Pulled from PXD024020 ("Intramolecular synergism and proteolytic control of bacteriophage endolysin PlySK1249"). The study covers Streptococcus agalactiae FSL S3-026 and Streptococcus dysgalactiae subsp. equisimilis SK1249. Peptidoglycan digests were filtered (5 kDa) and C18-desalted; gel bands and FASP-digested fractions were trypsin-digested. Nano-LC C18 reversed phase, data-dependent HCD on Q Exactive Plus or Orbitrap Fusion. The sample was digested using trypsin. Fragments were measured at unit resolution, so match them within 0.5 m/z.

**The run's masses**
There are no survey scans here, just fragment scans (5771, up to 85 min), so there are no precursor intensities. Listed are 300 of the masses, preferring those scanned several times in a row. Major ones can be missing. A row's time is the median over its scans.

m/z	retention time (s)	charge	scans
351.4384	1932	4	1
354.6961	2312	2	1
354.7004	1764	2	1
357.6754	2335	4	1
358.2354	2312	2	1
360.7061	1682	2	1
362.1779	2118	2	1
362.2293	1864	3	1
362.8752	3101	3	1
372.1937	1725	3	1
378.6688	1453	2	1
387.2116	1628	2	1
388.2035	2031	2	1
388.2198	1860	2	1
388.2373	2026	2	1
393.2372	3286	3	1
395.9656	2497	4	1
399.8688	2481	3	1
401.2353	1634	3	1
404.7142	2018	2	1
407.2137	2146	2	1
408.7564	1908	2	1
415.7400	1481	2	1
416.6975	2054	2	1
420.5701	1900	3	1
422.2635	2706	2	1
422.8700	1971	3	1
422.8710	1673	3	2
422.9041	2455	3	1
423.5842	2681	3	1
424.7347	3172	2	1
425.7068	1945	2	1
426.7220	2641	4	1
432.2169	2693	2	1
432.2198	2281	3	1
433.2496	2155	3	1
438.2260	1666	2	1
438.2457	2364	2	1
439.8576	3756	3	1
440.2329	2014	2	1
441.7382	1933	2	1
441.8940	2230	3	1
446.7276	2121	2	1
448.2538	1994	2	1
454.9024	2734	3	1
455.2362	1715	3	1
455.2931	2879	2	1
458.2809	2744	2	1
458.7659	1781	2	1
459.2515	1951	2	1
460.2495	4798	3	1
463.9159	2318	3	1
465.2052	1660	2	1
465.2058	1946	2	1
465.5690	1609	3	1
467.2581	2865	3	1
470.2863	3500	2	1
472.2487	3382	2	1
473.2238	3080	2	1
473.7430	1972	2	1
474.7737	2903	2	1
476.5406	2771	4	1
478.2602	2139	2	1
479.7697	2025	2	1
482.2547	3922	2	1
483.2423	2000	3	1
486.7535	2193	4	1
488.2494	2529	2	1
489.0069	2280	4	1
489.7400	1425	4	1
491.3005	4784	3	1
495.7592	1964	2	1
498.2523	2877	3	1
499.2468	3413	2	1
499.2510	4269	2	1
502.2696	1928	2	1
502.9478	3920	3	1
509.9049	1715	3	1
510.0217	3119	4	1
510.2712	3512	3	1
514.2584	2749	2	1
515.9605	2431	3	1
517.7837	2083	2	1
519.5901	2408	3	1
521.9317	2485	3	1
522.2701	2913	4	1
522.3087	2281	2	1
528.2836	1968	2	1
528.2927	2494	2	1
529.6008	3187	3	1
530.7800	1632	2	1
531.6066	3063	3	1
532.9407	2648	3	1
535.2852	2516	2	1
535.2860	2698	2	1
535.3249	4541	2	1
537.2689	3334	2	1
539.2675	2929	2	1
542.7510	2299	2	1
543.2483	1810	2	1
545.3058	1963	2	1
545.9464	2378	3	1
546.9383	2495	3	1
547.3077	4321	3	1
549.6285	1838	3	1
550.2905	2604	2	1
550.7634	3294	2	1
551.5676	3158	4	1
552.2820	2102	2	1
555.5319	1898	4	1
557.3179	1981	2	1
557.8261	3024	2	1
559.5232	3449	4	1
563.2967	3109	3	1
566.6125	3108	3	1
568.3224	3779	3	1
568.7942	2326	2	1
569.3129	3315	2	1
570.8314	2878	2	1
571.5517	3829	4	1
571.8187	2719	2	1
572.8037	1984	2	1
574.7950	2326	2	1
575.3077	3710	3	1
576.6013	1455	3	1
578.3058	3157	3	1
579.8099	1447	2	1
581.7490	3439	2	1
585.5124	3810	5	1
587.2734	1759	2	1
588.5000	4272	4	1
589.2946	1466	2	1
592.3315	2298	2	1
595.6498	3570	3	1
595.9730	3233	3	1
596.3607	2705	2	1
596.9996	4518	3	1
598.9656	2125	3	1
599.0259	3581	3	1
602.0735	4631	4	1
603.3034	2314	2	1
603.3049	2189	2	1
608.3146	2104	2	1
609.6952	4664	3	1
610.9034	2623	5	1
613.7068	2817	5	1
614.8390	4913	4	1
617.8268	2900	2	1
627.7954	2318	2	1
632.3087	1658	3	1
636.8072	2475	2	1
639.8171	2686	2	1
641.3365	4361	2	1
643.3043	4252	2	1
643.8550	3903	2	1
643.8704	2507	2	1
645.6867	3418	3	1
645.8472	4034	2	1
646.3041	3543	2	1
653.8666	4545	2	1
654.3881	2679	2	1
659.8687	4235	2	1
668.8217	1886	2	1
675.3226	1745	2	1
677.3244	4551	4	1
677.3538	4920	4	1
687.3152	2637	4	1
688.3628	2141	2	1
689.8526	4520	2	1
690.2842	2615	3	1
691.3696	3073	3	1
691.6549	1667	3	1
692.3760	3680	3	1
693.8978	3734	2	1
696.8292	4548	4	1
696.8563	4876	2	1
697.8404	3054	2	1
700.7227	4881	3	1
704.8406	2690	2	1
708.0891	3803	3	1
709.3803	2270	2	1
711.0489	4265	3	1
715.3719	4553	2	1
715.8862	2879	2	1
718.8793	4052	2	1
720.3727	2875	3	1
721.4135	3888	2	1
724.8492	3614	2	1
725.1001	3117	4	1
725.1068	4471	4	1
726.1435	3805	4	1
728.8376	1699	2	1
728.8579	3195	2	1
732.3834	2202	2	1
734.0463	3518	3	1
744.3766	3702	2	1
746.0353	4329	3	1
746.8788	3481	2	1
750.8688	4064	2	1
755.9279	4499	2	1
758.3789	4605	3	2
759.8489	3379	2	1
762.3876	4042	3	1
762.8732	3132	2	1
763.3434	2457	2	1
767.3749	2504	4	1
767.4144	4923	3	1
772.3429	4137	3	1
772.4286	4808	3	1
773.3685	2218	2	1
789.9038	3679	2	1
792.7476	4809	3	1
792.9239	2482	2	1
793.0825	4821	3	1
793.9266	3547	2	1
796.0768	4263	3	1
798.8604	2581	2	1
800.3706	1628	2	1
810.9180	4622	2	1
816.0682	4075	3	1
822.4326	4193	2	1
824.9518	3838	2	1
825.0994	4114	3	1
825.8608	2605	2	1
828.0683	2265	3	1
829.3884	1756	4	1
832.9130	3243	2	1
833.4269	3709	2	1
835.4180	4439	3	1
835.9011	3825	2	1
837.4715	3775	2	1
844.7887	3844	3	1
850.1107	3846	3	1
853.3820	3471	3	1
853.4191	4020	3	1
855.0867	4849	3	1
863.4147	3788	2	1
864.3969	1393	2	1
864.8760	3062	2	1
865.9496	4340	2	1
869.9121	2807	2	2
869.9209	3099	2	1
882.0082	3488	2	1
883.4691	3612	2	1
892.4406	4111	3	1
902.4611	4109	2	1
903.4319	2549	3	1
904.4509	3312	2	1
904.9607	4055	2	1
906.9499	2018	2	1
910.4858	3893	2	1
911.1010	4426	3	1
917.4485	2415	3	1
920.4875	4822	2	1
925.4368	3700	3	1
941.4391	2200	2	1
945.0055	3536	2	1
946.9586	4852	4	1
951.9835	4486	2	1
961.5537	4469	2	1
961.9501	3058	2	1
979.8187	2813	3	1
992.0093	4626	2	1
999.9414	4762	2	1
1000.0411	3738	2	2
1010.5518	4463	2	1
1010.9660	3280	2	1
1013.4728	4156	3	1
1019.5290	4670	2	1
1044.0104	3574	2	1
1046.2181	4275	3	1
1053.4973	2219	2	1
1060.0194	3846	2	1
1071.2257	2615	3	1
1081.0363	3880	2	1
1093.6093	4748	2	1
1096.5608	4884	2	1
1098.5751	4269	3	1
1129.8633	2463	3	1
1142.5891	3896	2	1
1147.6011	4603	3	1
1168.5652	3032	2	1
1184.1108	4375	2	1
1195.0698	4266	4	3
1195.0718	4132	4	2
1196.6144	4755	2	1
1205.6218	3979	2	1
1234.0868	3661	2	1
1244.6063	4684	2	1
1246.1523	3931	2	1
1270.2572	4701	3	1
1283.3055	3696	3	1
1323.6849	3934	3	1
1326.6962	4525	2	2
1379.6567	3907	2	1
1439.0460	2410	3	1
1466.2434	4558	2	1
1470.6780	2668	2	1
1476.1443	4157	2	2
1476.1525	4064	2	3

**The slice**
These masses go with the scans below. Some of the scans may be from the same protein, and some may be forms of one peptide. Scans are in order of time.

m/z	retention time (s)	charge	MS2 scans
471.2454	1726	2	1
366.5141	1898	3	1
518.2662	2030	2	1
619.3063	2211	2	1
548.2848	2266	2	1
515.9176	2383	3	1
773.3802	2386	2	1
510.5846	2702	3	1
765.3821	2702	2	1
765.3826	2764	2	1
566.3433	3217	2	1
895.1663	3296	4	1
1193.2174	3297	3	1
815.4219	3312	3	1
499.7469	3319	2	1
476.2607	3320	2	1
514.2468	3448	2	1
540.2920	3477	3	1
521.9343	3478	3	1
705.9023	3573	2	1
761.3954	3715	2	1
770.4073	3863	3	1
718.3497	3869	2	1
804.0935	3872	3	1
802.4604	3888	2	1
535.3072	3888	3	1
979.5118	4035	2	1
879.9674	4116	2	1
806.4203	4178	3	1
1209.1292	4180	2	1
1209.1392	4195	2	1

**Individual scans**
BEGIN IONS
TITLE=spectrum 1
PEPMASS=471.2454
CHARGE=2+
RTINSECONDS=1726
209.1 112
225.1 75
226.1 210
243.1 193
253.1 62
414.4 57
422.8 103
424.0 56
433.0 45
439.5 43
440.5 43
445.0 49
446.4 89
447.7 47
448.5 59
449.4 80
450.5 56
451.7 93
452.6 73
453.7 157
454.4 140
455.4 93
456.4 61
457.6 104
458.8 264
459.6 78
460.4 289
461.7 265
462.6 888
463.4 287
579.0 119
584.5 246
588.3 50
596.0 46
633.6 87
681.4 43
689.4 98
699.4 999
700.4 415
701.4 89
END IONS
Explained peaks: 253.1 y2 +PH | 699.4 y6 | 414.4 y7^2+ +K | 243.1 b2 +NK | 588.3 b5 +PTF | 689.4 b6 +T | 681.4 y6-18 | 225.1 b2-18 | 226.1 b2-17 | 462.6 precursor-18^2+ | 700.4 y6 13C
Proposed peptides:
#1 NKPTFTPH, 98%

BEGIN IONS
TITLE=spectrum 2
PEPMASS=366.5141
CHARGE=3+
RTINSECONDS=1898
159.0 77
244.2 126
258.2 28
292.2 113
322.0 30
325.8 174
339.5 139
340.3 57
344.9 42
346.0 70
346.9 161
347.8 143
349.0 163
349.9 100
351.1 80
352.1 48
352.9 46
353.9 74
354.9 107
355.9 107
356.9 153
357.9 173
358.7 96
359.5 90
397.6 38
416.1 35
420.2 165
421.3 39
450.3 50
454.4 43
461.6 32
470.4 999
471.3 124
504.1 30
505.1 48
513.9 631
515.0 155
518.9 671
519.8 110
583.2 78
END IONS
Explained peaks: 420.2 y3 +YTH | 583.2 y4 +Y | 292.2 y4^2+ | 349.0 y5^2+ +I | 470.4 y7^2+ +DK | 513.9 y8^2+ +S | 159.0 b2 +AS | 258.2 b5^2+ +DKI | 339.5 b6^2+ or y5-18^2+
Proposed peptides:
#1 ASDKIYYTH, 99%

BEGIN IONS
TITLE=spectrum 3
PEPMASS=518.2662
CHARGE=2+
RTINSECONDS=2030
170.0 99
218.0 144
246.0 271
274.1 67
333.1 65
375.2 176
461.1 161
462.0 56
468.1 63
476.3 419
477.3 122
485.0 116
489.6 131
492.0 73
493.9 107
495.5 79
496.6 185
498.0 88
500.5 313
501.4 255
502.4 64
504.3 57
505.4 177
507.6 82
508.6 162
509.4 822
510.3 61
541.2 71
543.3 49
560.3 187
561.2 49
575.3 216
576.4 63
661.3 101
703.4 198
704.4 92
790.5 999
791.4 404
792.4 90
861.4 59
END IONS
Explained peaks: 274.1 y2 +VR | 375.2 y3 +T | 476.3 y4 +T | 575.3 y5 +V | 703.4 y6 +Q | 790.5 y7 +S | 246.0 b2 +NM | 333.1 b3 +S | 461.1 b4 +Q | 560.3 b5 +V | 661.3 b6 +T | 861.4 b8 +TV | 543.3 b5-17 | 218.0 a2 | 509.4 precursor-18^2+ | 462.0 b4 13C | 477.3 y4 13C | 561.2 b5 13C | 576.4 y5 13C | 704.4 y6 13C | 791.4 y7 13C
Proposed peptides:
#1 NMSQVTTVR, 99%

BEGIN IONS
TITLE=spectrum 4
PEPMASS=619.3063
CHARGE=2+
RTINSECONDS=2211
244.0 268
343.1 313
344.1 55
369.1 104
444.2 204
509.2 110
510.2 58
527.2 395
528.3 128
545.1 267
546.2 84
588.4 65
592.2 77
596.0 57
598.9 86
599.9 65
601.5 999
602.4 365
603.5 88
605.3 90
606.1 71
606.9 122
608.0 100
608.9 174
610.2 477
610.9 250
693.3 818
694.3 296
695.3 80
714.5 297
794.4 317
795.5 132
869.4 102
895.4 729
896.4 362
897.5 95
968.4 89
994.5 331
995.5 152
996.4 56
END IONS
Explained peaks: -
Proposed peptides: none found

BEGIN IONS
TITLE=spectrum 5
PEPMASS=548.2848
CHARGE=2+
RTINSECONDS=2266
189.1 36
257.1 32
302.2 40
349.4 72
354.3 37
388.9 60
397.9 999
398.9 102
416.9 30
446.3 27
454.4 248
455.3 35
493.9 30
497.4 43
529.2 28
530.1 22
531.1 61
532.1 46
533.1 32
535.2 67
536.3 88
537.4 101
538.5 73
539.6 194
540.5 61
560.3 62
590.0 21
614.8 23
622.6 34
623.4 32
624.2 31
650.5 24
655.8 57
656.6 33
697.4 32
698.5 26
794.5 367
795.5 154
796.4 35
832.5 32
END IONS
Explained peaks: 446.3 y4 | 560.3 y5 +N | 697.4 y6 +H | 349.4 y6^2+ | 794.5 y7 +P | 397.9 y7^2+ | 454.4 y8^2+ +L | 189.1 b2 +GM | 302.2 b3 +L | 536.3 b5 +PH | 650.5 b6 +N | 539.6 precursor-18^2+ | 795.5 y7 13C
Proposed peptides:
#1 GMLPHNTLGR, 90%

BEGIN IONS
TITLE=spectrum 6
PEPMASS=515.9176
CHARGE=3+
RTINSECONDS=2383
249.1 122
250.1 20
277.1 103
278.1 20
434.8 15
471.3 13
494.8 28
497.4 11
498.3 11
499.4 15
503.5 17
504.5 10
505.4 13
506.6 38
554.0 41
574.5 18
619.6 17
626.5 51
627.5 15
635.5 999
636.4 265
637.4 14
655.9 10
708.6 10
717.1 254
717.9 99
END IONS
Explained peaks: 554.0 y10^2+ | 635.5 y11^2+ +Y | 717.1 y12^2+ +Y | 277.1 b2 +IY | 626.5 y11-18^2+ | 249.1 a2
Proposed peptides:
#1 IYYTHSM[Oxidation]YPGGLK, 99%

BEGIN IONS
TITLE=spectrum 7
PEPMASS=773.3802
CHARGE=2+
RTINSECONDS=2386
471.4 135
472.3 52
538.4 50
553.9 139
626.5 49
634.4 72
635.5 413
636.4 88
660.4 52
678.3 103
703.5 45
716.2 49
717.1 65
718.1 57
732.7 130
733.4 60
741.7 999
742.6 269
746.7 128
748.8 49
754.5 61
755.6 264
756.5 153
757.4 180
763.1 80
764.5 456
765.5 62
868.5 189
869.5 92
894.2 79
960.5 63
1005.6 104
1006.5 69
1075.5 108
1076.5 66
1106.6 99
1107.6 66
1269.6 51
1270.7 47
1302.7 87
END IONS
The same neutral mass as scan 6, at another charge and at about the same time. Shared peaks include that scan's y10^2+, y11^2+ and y12^2+.
Explained peaks: 471.4 y5 | 634.4 y6 +Y | 868.5 y8 +SM[Oxidation] | 1005.6 y9 +H | 1106.6 y10 +T | 553.9 y10^2+ | 1269.6 y11 +Y | 635.5 y11^2+ | 717.1 y12^2+ +Y | 678.3 b5 | 1075.5 b8 +SM[Oxidation]Y | 538.4 b8^2+ | 626.5 y11-18^2+ | 660.4 b5-18 | 764.5 precursor-18^2+ | 472.3 y5 13C | 869.5 y8 13C | 1006.5 y9 13C | 1076.5 b8 13C | 1107.6 y10 13C | 1270.7 y11 13C
Proposed peptides:
#1 IYYTHSM[Oxidation]YPGGLK, 90%

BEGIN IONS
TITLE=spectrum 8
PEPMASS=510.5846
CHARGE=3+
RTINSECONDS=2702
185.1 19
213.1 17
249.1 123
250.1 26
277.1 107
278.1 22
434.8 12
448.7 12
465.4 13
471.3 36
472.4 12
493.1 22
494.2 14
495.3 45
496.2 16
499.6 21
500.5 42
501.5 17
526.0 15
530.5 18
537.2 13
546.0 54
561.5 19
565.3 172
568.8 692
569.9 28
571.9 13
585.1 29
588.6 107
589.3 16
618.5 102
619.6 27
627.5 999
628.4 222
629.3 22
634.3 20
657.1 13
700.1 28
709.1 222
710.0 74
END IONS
Compared with scan 6, the neutral mass is about 16.00 Da lighter. Recurring here: scan 6's b2. Moved by the same mass, divided by the ion's charge: scan 6's y10^2+ to 546.0, y11^2+ to 627.5, y12^2+ to 709.1.
Explained peaks: 471.3 y5 | 495.3 y9^2+ | 546.0 y10^2+ +T | 627.5 y11^2+ +Y | 709.1 y12^2+ +Y | 277.1 b2 +IY | 618.5 y11-18^2+ | 249.1 a2 | 472.4 y5 13C
Proposed peptides:
#1 IYYTHSMYPGGLK, 99%

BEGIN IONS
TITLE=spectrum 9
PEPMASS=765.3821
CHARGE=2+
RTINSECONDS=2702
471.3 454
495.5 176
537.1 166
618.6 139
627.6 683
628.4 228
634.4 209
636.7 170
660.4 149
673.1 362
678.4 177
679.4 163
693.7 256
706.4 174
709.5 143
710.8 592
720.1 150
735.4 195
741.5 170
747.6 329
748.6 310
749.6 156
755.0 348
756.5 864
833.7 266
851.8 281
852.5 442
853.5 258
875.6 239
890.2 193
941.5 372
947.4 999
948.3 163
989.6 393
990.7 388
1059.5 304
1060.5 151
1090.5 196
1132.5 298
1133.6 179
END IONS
Same neutral mass as scan 8, at another charge and at about the same time. Shared peaks include that scan's y5, y9^2+ and y11^2+.
Explained peaks: 471.3 y5 | 634.4 y6 +Y | 852.5 y8 +SM | 989.6 y9 +H | 495.5 y9^2+ | 1090.5 y10 +T | 627.6 y11^2+ +Y | 678.4 b5 | 1059.5 b8 +SMY | 660.4 b5-18 | 756.5 precursor-18^2+ | 853.5 y8 13C | 1060.5 b8 13C
Proposed peptides:
#1 IYYTHSMYPGGLK, 99%

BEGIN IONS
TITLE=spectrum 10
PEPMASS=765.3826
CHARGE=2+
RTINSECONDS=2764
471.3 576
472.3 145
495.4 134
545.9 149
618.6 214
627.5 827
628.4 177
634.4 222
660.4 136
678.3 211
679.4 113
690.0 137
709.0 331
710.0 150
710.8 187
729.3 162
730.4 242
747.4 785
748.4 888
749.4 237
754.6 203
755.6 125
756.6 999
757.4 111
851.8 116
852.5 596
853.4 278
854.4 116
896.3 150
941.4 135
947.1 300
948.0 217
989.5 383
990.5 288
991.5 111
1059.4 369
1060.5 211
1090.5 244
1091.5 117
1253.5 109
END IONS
Same precursor as scan 9. The peaks in common include scan 9's b8, y5, y6, y8, y9, y9^2+, y10 and y11^2+.
Explained peaks: 471.3 y5 | 634.4 y6 +Y | 852.5 y8 +SM | 989.5 y9 +H | 495.4 y9^2+ | 1090.5 y10 +T | 545.9 y10^2+ | 1253.5 y11 +Y | 627.5 y11^2+ | 709.0 y12^2+ +Y | 678.3 b5 | 896.3 b7 +SM | 1059.4 b8 +Y | 660.4 b5-18 | 747.4 b6-18 or y7-18 | 748.4 y7-17 or b6-17 | 756.6 precursor-18^2+ | 472.3 y5 13C | 679.4 b5 13C | 853.4 y8 13C | 990.5 y9 13C | 1060.5 b8 13C | 1091.5 y10 13C
Proposed peptides:
#1 IYYTHSMYPGGLK, 99%

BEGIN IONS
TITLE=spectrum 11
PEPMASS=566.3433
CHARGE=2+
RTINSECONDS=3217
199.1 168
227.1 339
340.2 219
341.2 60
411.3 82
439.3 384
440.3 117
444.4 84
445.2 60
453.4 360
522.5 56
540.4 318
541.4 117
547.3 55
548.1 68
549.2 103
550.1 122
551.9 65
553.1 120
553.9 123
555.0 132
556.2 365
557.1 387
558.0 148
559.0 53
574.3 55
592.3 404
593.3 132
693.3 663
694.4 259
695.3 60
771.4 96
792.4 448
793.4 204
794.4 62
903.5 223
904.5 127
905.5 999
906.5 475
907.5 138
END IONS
Explained peaks: 592.3 y5 | 693.3 y6 +T | 792.4 y7 +V | 905.5 y8 +I | 453.4 y8^2+ | 227.1 b2 +LI | 340.2 b3 +I | 439.3 b4 +V | 540.4 b5 +T | 574.3 y5-18 | 444.4 y8-18^2+ | 522.5 b5-18 | 199.1 a2 | 411.3 a4 | 557.1 precursor-18^2+ | 440.3 b4 13C | 541.4 b5 13C | 593.3 y5 13C | 694.4 y6 13C | 793.4 y7 13C | 906.5 y8 13C
Proposed peptides:
#1 LIIVTPYNAK, 90%

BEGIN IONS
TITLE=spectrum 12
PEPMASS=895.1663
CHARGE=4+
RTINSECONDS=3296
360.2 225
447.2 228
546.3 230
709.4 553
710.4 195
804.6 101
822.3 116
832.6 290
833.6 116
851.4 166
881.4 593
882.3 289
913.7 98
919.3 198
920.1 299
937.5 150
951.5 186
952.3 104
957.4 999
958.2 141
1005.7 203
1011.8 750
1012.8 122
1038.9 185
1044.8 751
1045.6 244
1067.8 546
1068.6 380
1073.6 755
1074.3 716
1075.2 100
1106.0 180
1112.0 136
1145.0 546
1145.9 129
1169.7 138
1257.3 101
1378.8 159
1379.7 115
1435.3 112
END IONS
Explained peaks: 360.2 y3 +NVK | 447.2 y4 +S | 546.3 y5 +V | 709.4 y6 +Y | 822.3 y7 +L | 937.5 y8 +D | 1257.3 b23^2+ | 881.4 b25^3+ +GA | 1378.8 b26^2+ +D | 1435.3 b27^2+ +L | 957.4 b27^3+ | 1011.8 b28^3+ +Y | 1044.8 b29^3+ +V | 1073.6 b30^3+ +S | 919.3 y8-18 or b26^3+ | 710.4 y6 13C
Proposed peptides:
#1 VATEHPEIWGNTDGVHYSDSDTTGADLYVSNVK, 90%

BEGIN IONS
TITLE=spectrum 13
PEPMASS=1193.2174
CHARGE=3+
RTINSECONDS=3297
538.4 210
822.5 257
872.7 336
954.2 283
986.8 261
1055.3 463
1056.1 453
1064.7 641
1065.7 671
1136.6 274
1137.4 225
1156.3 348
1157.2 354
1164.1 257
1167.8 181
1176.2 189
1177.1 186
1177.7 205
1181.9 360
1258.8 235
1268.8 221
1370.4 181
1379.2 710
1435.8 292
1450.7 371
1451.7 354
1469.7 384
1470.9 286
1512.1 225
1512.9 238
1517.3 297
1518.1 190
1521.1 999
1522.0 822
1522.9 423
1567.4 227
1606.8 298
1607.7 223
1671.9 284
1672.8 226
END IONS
Explained peaks: 822.5 y7 | 1065.7 y10 +GAD | 1469.7 y14 | 1671.9 y16 +SD | 986.8 y18^2+ +HY | 1064.7 y20^2+ +GV | 1521.1 y28^2+ | 1136.6 y31^3+ +TEH | 538.4 b5 | 1450.7 b13 | 1606.8 b15 +GV | 872.7 b16^2+ +H | 954.2 b17^2+ +Y | 1055.3 b19^2+ +SD | 1156.3 b21^2+ +SD | 1451.7 b13 13C | 1470.9 y14 13C | 1607.7 b15 13C | 1672.8 y16 13C
Proposed peptides:
#1 VATEHPEIWGNTDGVHYSDSDTTGADLYVSNVK, 90%

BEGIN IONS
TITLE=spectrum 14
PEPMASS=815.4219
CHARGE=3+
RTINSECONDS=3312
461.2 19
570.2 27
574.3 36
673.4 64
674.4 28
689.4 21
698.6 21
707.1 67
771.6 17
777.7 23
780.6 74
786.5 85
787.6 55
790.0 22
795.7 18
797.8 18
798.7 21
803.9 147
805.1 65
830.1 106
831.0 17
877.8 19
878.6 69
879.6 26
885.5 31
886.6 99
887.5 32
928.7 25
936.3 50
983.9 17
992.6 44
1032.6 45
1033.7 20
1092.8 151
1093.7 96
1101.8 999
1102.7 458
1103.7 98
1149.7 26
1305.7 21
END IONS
Explained peaks: 461.2 y4 | 574.3 y5 +I | 673.4 y6 +V | 786.5 y7 +I | 885.5 y8 +V | 1032.6 y9 +F | 1305.7 y12 +TGD | 878.6 y16^2+ | 1101.8 y20^2+ | 689.4 b6 | 707.1 b13^2+ | 780.6 b14^2+ +F | 886.6 b16^2+ +VI | 992.6 b18^2+ +VI | 1149.7 b21^2+ +NAE | 1092.8 y20-18^2+ | 830.1 y15^2+ or b15^2+ | 674.4 y6 13C | 787.6 y7 13C | 1033.7 y9 13C
Proposed peptides:
#1 NKPTFTPHTDTGDFVIVINAEK, 99%

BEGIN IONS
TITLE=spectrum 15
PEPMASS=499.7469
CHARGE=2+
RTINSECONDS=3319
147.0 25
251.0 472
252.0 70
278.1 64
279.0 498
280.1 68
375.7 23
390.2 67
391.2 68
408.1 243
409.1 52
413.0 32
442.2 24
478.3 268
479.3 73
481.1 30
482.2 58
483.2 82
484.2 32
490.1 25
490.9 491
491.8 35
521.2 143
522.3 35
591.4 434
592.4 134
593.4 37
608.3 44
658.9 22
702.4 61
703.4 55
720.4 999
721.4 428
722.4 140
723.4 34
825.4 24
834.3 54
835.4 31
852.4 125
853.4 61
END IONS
Explained peaks: 147.0 y1 +K | 278.1 y2 +M | 391.2 y3 +L | 478.3 y4 +S | 591.4 y5 +L | 720.4 y6 +E | 442.2 y7^2+ +Y | 279.0 b2 +DY | 408.1 b3 +E | 521.2 b4 +L | 608.3 b5 +S | 852.4 b7 +LM | 702.4 y6-18 | 390.2 b3-18 | 834.3 b7-18 | 251.0 a2 | 490.9 precursor-18^2+ | 409.1 b3 13C | 479.3 y4 13C | 522.3 b4 13C | 592.4 y5 13C | 835.4 b7-18 13C | 853.4 b7 13C
Proposed peptides:
#1 DYELSLMK, 99%

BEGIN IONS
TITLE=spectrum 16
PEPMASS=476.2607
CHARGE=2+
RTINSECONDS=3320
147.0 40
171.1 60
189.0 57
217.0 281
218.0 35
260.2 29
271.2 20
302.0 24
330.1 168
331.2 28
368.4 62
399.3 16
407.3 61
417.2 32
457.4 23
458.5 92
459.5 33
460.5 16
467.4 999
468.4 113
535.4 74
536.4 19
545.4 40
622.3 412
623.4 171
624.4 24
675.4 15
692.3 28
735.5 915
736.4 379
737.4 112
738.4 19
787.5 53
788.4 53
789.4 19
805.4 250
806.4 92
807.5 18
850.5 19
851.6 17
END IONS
Explained peaks: 147.0 y1 +K | 260.2 y2 +I | 407.3 y3 +F | 535.4 y4 +Q | 622.3 y5 +S | 735.5 y6 +L | 368.4 y6^2+ | 217.0 b2 +TD | 330.1 b3 +L | 417.2 b4 +S | 545.4 b5 +Q | 692.3 b6 +F | 805.4 b7 +I | 787.5 b7-18 | 788.4 b7-17 | 189.0 a2 | 302.0 a3 | 467.4 precursor-18^2+ | 536.4 y4 13C | 623.4 y5 13C | 736.4 y6 13C | 789.4 b7-17 13C | 806.4 b7 13C
Proposed peptides:
#1 TDLSQFIK, 99%

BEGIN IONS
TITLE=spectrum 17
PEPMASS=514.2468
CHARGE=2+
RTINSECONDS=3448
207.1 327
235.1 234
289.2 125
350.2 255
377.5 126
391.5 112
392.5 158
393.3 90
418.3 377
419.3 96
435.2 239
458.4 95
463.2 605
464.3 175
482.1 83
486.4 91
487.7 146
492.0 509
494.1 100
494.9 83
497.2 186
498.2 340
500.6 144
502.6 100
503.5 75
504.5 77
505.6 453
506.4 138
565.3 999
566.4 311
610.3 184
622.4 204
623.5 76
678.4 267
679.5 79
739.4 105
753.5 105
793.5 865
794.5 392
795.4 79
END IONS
Explained peaks: 289.2 y2 +NR | 418.3 y3 +E | 565.3 y4 +F | 678.4 y5 +I | 793.5 y6 +D | 235.1 b2 +SF | 350.2 b3 +D | 463.2 b4 +I | 610.3 b5 +F | 739.4 b6 +E | 207.1 a2 | 505.6 precursor-18^2+ | 419.3 y3 13C | 464.3 b4 13C | 566.4 y4 13C | 679.5 y5 13C | 794.5 y6 13C
Proposed peptides:
#1 SFDIFENR, 99%

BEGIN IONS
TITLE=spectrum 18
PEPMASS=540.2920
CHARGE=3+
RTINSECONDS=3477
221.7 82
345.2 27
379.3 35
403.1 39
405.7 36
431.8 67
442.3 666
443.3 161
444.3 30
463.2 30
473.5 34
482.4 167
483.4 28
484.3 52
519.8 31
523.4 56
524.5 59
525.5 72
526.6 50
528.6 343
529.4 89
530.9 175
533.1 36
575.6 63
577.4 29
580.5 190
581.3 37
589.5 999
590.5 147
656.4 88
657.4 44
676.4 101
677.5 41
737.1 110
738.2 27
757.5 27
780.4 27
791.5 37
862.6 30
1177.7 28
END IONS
Explained peaks: 345.2 y3 +LGR | 442.3 y4 +P | 221.7 y4^2+ | 656.4 y6 +DV | 757.5 y7 +T | 379.3 y7^2+ | 577.4 b4 | 676.4 b5 +V | 791.5 b6 +D | 862.6 b7 +A | 431.8 b7^2+ | 482.4 b8^2+ +T | 1177.7 b10 +DV | 589.5 b10^2+ | 523.4 y5-18 | 463.2 y9-18^2+ | 737.1 y13-18^2+ | 530.9 b9-18^2+ | 580.5 b10-18^2+ | 443.3 y4 13C | 657.4 y6 13C | 677.5 b5 13C
Proposed peptides:
#1 KWYVVDATDVPLGR, 99%

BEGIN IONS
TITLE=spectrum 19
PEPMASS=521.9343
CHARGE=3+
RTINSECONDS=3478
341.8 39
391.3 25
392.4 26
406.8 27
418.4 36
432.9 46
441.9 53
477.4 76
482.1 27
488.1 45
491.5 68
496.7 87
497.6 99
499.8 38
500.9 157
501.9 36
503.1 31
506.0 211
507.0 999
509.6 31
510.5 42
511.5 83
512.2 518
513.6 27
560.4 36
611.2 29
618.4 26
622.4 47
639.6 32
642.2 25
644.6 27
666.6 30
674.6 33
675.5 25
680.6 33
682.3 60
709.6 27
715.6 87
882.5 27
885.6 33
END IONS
Explained peaks: 611.2 y4 | 391.3 y6^2+ +VA
Proposed peptides:
#1 KYNYITVADWYK, 90%

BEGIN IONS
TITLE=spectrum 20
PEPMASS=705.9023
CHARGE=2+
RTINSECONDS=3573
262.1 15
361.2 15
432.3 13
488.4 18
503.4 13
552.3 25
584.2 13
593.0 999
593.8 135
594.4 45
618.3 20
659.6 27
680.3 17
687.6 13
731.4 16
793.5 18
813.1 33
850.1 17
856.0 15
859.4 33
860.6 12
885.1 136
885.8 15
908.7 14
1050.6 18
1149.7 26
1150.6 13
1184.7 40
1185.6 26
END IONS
Explained peaks: 262.1 y2 +SR | 361.2 y3 +V | 432.3 y4 +A | 859.4 y8 | 1184.7 y11 +PEV | 593.0 y11^2+ | 552.3 b5 | 793.5 b7 +QL | 1050.6 b10 +DAA | 1149.7 b11 +V | 860.6 y8 13C | 1150.6 b11 13C | 1185.6 y11 13C
Proposed peptides:
#1 LLPEVQLDAAVSR, 99%

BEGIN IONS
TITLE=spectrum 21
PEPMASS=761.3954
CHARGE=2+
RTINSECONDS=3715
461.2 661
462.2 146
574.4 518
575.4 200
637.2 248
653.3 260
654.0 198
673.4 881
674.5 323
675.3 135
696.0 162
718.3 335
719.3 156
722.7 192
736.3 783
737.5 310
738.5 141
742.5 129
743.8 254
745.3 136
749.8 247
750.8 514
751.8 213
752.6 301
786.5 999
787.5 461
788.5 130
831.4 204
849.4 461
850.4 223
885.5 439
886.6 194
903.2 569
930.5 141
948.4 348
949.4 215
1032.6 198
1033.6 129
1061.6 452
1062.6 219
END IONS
Relative to scan 14, the neutral mass is about 922.47 Da lighter. The peaks in common include scan 14's y4, y5, y6, y7, y8 and y9.
Explained peaks: 461.2 y4 | 574.4 y5 +I | 673.4 y6 +V | 786.5 y7 +I | 885.5 y8 +V | 1032.6 y9 +F | 653.3 y12^2+ +TGD | 637.2 b6 | 736.3 b7 +V | 849.4 b8 +I | 948.4 b9 +V | 1061.6 b10 +I | 831.4 b8-18 | 930.5 b9-18 | 752.6 precursor-18^2+ | 462.2 y4 13C | 575.4 y5 13C | 674.5 y6 13C | 737.5 b7 13C | 787.5 y7 13C | 850.4 b8 13C | 886.6 y8 13C | 949.4 b9 13C | 1033.6 y9 13C | 1062.6 b10 13C
Proposed peptides:
#1 TDTGDFVIVINAEK, 99%

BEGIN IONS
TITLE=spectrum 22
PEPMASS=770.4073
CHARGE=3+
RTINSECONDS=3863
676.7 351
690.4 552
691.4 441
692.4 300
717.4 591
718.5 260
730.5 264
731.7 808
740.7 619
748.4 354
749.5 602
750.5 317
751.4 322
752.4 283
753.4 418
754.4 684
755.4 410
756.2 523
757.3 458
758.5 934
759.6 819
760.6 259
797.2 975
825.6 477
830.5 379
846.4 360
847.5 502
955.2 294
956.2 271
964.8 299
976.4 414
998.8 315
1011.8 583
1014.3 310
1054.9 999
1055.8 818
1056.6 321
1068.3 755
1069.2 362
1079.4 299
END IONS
Explained peaks: 717.4 y7 | 830.5 y8 +I | 758.5 y15^2+ | 740.7 b16^2+ | 797.2 b17^2+ +I | 825.6 b18^2+ +G | 1011.8 b22^2+ | 1068.3 b23^2+ +L | 718.5 y7 13C
Proposed peptides:
#1 HTLAAGDAGALSDVTVIGDSVALR, 55%
#2 none of these, 45%

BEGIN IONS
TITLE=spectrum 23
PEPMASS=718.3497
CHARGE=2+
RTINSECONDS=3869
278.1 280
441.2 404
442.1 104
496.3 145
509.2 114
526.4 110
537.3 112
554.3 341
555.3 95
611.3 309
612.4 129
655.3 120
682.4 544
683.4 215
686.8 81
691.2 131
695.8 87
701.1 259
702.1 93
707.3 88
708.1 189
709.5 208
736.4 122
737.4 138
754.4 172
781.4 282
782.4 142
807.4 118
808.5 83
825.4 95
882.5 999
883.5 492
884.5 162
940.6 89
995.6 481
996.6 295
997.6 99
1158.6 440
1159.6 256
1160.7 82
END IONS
Explained peaks: 496.3 y3 +WYK | 611.3 y4 +D | 682.4 y5 +A | 781.4 y6 +V | 882.5 y7 +T | 995.6 y8 +I | 1158.6 y9 +Y | 278.1 b2 +YN | 441.2 b3 +Y | 554.3 b4 +I | 655.3 b5 +T | 754.4 b6 +V | 825.4 b7 +A | 940.6 b8 +D | 537.3 b4-17 | 736.4 b6-18 | 737.4 b6-17 | 807.4 b7-18 | 526.4 a4 | 709.5 precursor-18^2+ | 442.1 b3 13C | 555.3 b4 13C | 612.4 y4 13C | 683.4 y5 13C | 782.4 y6 13C | 883.5 y7 13C | 996.6 y8 13C | 1159.6 y9 13C
Proposed peptides:
#1 YNYITVADWYK, 99%

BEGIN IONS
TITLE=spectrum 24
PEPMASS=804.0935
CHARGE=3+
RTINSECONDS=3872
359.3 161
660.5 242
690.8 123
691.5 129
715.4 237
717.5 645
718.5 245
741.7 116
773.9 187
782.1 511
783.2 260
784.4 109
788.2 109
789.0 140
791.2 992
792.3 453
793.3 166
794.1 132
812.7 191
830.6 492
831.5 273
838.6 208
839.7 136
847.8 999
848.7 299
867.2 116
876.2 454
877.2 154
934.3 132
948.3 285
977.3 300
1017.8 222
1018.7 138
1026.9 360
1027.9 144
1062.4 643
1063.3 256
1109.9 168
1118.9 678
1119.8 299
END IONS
Explained peaks: 359.3 y3 +ALR | 660.5 y6 +DSV | 717.5 y7 +G | 830.6 y8 +I | 690.8 b15^2+ | 741.7 b16^2+ +T | 791.2 b17^2+ +V | 847.8 b18^2+ +I | 876.2 b19^2+ +G | 977.3 b21^2+ +DS | 1026.9 b22^2+ +V | 1062.4 b23^2+ +A | 1118.9 b24^2+ +L | 782.1 b17-18^2+ | 867.2 b19-18^2+ | 1017.8 b22-18^2+ | 1109.9 b24-18^2+ | 838.6 b9 or b18-18^2+ | 718.5 y7 13C | 831.5 y8 13C
Proposed peptides:
#1 THTLAAGDAGALSDVTVIGDSVALR, 90%

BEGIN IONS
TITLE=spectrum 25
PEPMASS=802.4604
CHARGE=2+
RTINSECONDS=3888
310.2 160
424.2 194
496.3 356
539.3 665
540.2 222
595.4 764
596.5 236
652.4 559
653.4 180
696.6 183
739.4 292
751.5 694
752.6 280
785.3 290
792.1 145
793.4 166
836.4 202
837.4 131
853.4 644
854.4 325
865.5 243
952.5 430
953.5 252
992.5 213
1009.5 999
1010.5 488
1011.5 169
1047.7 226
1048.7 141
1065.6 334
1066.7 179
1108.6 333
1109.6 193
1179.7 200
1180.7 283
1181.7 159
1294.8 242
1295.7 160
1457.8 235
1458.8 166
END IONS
Explained peaks: 310.2 y2 +YK | 424.2 y3 +N | 539.3 y4 +D | 739.4 y6 +SL | 853.4 y7 +N | 952.5 y8 +V | 1009.5 y9 +G | 1108.6 y10 +V | 1179.7 y11 +A | 696.6 y13^2+ +VL | 496.3 b5 | 595.4 b6 +V | 652.4 b7 +G | 751.5 b8 +V | 865.5 b9 +N | 1065.6 b11 +SL | 1180.7 b12 +D | 1294.8 b13 +N | 1457.8 b14 +Y | 836.4 y7-17 | 992.5 y9-17 | 1047.7 b11-18 | 793.4 precursor-18^2+ | 540.2 y4 13C | 596.5 b6 13C | 653.4 b7 13C | 752.6 b8 13C | 837.4 y7-17 13C | 854.4 y7 13C | 953.5 y8 13C | 1010.5 y9 13C | 1048.7 b11-18 13C | 1066.7 b11 13C | 1109.6 y10 13C | 1181.7 b12 13C | 1295.7 b13 13C | 1458.8 b14 13C
Proposed peptides:
#1 IVVLAVGVNSLDNYK, 99%

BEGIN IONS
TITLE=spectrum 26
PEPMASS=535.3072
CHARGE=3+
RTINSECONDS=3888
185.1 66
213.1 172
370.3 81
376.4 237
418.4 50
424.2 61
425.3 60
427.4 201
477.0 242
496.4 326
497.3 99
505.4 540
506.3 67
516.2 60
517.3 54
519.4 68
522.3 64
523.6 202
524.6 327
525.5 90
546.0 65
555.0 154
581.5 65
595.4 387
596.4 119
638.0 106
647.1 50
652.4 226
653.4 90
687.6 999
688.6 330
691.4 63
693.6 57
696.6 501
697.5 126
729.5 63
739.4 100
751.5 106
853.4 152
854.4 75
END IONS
Same neutral mass as scan 25, in a different charge state and at about the same time. Recurring here: that scan's b5, b6, b8, y3, y6, y7 and y13^2+.
Explained peaks: 424.2 y3 +NYK | 652.4 y5 +LD | 739.4 y6 +S | 370.3 y6^2+ | 853.4 y7 +N | 427.4 y7^2+ | 505.4 y9^2+ +GV | 555.0 y10^2+ +V | 647.1 y12^2+ +LA | 696.6 y13^2+ +V | 496.4 b5 | 595.4 b6 +V | 751.5 b8 +GV | 376.4 b8^2+ | 729.5 b14^2+ | 522.3 y4-17 | 638.0 y12-18^2+ | 524.6 b11-18^2+ | 185.1 a2 | 477.0 b10^2+ or y8^2+ | 497.3 b5 13C | 596.4 b6 13C | 653.4 y5 13C | 854.4 y7 13C
Proposed peptides:
#1 IVVLAVGVNSLDNYK, 99%

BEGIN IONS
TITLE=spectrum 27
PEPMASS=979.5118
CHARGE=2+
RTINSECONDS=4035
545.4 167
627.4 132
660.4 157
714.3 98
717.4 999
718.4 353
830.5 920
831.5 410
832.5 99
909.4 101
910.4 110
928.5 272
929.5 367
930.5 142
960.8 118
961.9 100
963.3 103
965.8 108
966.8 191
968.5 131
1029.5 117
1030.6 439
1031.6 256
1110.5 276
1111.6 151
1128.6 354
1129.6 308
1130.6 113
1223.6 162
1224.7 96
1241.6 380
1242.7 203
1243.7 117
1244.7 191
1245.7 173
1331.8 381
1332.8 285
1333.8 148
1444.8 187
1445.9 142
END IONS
Against scan 24, this peptide measures about 452.25 Da lighter. Recurring here: that scan's y6, y7 and y8.
Explained peaks: 545.4 y5 | 660.4 y6 +D | 717.4 y7 +G | 830.5 y8 +I | 929.5 y9 +V | 1030.6 y10 +T | 1244.7 y12 +DV | 1331.8 y13 +S | 1444.8 y14 +L | 627.4 b8 | 714.3 b9 +S | 928.5 b11 +DV | 1029.5 b12 +T | 1128.6 b13 +V | 1241.6 b14 +I | 910.4 b11-18 | 1110.5 b13-18 | 1223.6 b14-18 | 718.4 y7 13C | 831.5 y8 13C | 930.5 y9 13C | 1031.6 y10 13C | 1111.6 b13-18 13C | 1224.7 b14-18 13C | 1242.7 b14 13C | 1245.7 y12 13C | 1332.8 y13 13C | 1445.9 y14 13C
Proposed peptides:
#1 AAGDAGALSDVTVIGDSVALR, 99%

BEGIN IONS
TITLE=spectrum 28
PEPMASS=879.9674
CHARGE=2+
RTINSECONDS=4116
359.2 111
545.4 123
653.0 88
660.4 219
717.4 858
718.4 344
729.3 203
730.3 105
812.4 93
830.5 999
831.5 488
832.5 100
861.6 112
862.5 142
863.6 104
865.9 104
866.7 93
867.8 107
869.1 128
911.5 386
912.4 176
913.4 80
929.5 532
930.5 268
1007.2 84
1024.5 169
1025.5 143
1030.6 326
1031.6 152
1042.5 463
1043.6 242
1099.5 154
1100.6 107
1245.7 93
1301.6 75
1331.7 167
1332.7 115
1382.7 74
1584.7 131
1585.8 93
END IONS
Compared with scan 27, the neutral mass is about 199.09 Da lighter. Shared peaks include that scan's y5, y6, y7, y8, y9, y10 and y13. Shifted by that mass: scan 27's b11 to 729.3 (b8 here), b14 to 1042.5 (b11 here).
Explained peaks: 359.2 y3 +ALR | 545.4 y5 +SV | 660.4 y6 +D | 717.4 y7 +G | 830.5 y8 +I | 929.5 y9 +V | 1030.6 y10 +T | 1331.7 y13 +SDV | 729.3 b8 | 1042.5 b11 +TVI | 1099.5 b12 +G | 1301.6 b14 +DS | 1584.7 b17 +VAL | 911.5 b10-18 | 1024.5 b11-18 | 1382.7 b15-18 | 812.4 y8-18 or b9-18 | 718.4 y7 13C | 730.3 b8 13C | 831.5 y8 13C | 912.4 b10-18 13C | 930.5 y9 13C | 1031.6 y10 13C | 1043.6 b11 13C | 1100.6 b12 13C | 1332.7 y13 13C | 1585.8 b17 13C
Proposed peptides:
#1 DAGALSDVTVIGDSVALR, 99%

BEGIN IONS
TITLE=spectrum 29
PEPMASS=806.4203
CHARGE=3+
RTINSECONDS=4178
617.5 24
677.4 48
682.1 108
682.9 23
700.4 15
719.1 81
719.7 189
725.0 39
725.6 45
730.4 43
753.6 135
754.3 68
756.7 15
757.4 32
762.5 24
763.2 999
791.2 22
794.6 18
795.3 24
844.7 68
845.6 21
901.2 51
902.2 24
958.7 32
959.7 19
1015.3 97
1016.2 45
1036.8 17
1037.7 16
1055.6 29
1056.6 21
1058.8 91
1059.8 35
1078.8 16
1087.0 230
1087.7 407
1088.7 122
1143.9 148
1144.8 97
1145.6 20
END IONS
Explained peaks: 1055.6 y10 | 682.1 b13^2+ | 844.7 b16^2+ +PEV | 901.2 b17^2+ +L | 1015.3 b19^2+ +DI | 1058.8 b20^2+ +S | 1087.0 b21^2+ +G | 1143.9 b22^2+ +L | 763.2 b22^3+ | 1056.6 y10 13C
Proposed peptides:
#1 VFVGGEHTHAAQQPEVLDISGLI, 90%

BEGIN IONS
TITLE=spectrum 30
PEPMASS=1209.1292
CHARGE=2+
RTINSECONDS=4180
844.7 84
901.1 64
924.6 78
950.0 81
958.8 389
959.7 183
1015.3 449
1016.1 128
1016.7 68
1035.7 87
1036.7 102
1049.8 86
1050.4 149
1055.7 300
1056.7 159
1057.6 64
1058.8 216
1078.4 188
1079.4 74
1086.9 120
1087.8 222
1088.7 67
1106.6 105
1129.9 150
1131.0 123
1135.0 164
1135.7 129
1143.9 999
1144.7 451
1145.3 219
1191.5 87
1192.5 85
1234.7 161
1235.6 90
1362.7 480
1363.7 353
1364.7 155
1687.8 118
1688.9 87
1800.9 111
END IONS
Same neutral mass as scan 29, at another charge and at about the same time. The peaks in common include that scan's b16^2+, b17^2+, b19^2+, b20^2+, b22^2+ and y10.
Explained peaks: 1055.7 y10 | 1036.7 y20^2+ | 1035.7 b10 | 1106.6 b11 +A | 1234.7 b12 +Q | 1362.7 b13 +Q | 1687.8 b16 +PEV | 844.7 b16^2+ | 1800.9 b17 +L | 901.1 b17^2+ | 1015.3 b19^2+ +DI | 1058.8 b20^2+ +S | 1143.9 b22^2+ +GL | 958.8 b18^2+ or y9 | 1056.7 y10 13C | 1235.6 b12 13C | 1363.7 b13 13C | 1688.9 b16 13C
Proposed peptides:
#1 VFVGGEHTHAAQQPEVLDISGLI, 99%

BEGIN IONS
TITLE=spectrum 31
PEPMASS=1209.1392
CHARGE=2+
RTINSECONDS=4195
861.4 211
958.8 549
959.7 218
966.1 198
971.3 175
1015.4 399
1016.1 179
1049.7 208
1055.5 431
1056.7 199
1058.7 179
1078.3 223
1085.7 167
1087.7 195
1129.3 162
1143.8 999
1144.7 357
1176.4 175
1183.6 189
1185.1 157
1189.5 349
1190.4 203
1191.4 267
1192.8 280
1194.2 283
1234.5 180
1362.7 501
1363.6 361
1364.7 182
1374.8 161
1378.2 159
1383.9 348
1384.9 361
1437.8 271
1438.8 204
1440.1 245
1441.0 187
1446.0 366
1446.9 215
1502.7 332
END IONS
The same precursor as scan 30 and at about the same time. Recurring here: scan 30's b12, b13, b20^2+, b22^2+ and y10.
Explained peaks: 1055.5 y10 | 1183.6 y11 +Q | 1234.5 b12 | 1362.7 b13 +Q | 1058.7 b20^2+ | 1143.8 b22^2+ +GL | 958.8 y9 or b18^2+ | 1056.7 y10 13C | 1363.6 b13 13C
Proposed peptides:
#1 VFVGGEHTHAAQQPEVLDISGLI, 90%

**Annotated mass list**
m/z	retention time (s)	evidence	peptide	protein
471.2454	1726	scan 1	NKPTFTPH	rplM
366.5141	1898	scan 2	ASDKIYYTH	rplM
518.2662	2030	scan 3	NMSQVTTVR	oatA
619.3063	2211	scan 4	unassigned	-
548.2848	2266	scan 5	GMLPHNTLGR	rplM
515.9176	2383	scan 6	IYYTHSM[Oxidation]YPGGLK	rplM
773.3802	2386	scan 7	IYYTHSM[Oxidation]YPGGLK	rplM
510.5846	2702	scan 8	IYYTHSMYPGGLK	rplM
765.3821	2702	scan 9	IYYTHSMYPGGLK	rplM
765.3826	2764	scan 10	IYYTHSMYPGGLK	rplM
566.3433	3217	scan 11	LIIVTPYNAK	oatA
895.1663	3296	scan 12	VATEHPEIWGNTDGVHYSDSDTTGADLYVSNVK	oatA
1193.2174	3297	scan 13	VATEHPEIWGNTDGVHYSDSDTTGADLYVSNVK	oatA
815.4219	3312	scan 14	NKPTFTPHTDTGDFVIVINAEK	rplM
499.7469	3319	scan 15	DYELSLMK	oatA
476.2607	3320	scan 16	TDLSQFIK	oatA
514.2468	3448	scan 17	SFDIFENR	oatA
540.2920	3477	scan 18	KWYVVDATDVPLGR	rplM
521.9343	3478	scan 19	KYNYITVADWYK	oatA
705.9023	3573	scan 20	LLPEVQLDAAVSR	oatA
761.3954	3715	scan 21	TDTGDFVIVINAEK	rplM
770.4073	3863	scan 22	HTLAAGDAGALSDVTVIGDSVALR (uncertain)	oatA, if the peptide is right
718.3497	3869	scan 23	YNYITVADWYK	oatA
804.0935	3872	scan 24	THTLAAGDAGALSDVTVIGDSVALR	oatA
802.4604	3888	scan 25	IVVLAVGVNSLDNYK	oatA
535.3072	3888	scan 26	IVVLAVGVNSLDNYK	oatA
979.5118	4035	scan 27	AAGDAGALSDVTVIGDSVALR	oatA
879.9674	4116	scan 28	DAGALSDVTVIGDSVALR	oatA
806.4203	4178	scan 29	VFVGGEHTHAAQQPEVLDISGLI	rplM
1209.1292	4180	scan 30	VFVGGEHTHAAQQPEVLDISGLI	rplM
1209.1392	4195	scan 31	VFVGGEHTHAAQQPEVLDISGLI	rplM

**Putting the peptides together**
- Scans 1, 2, 5, 6, 7, 8, 9, 10, 14, 18, 21, 29, 30 and 31: 8 peptides of Large ribosomal subunit protein uL13 (rplM, X5KEP7). These scans cover residues 16-29, 42-63, 71-87, 109-118 and 126-148 of its 148 residues.
- Scans 3, 11, 12, 13, 15, 16, 17, 19, 20, 23, 24, 25, 26, 27 and 28: 13 peptides of Acyltransferase family (oatA, A0AB38VK43). These scans cover residues 414-438, 446-458, 463-470, 479-501 and 509-580 of its 592 residues. Scan 22 may belong here too.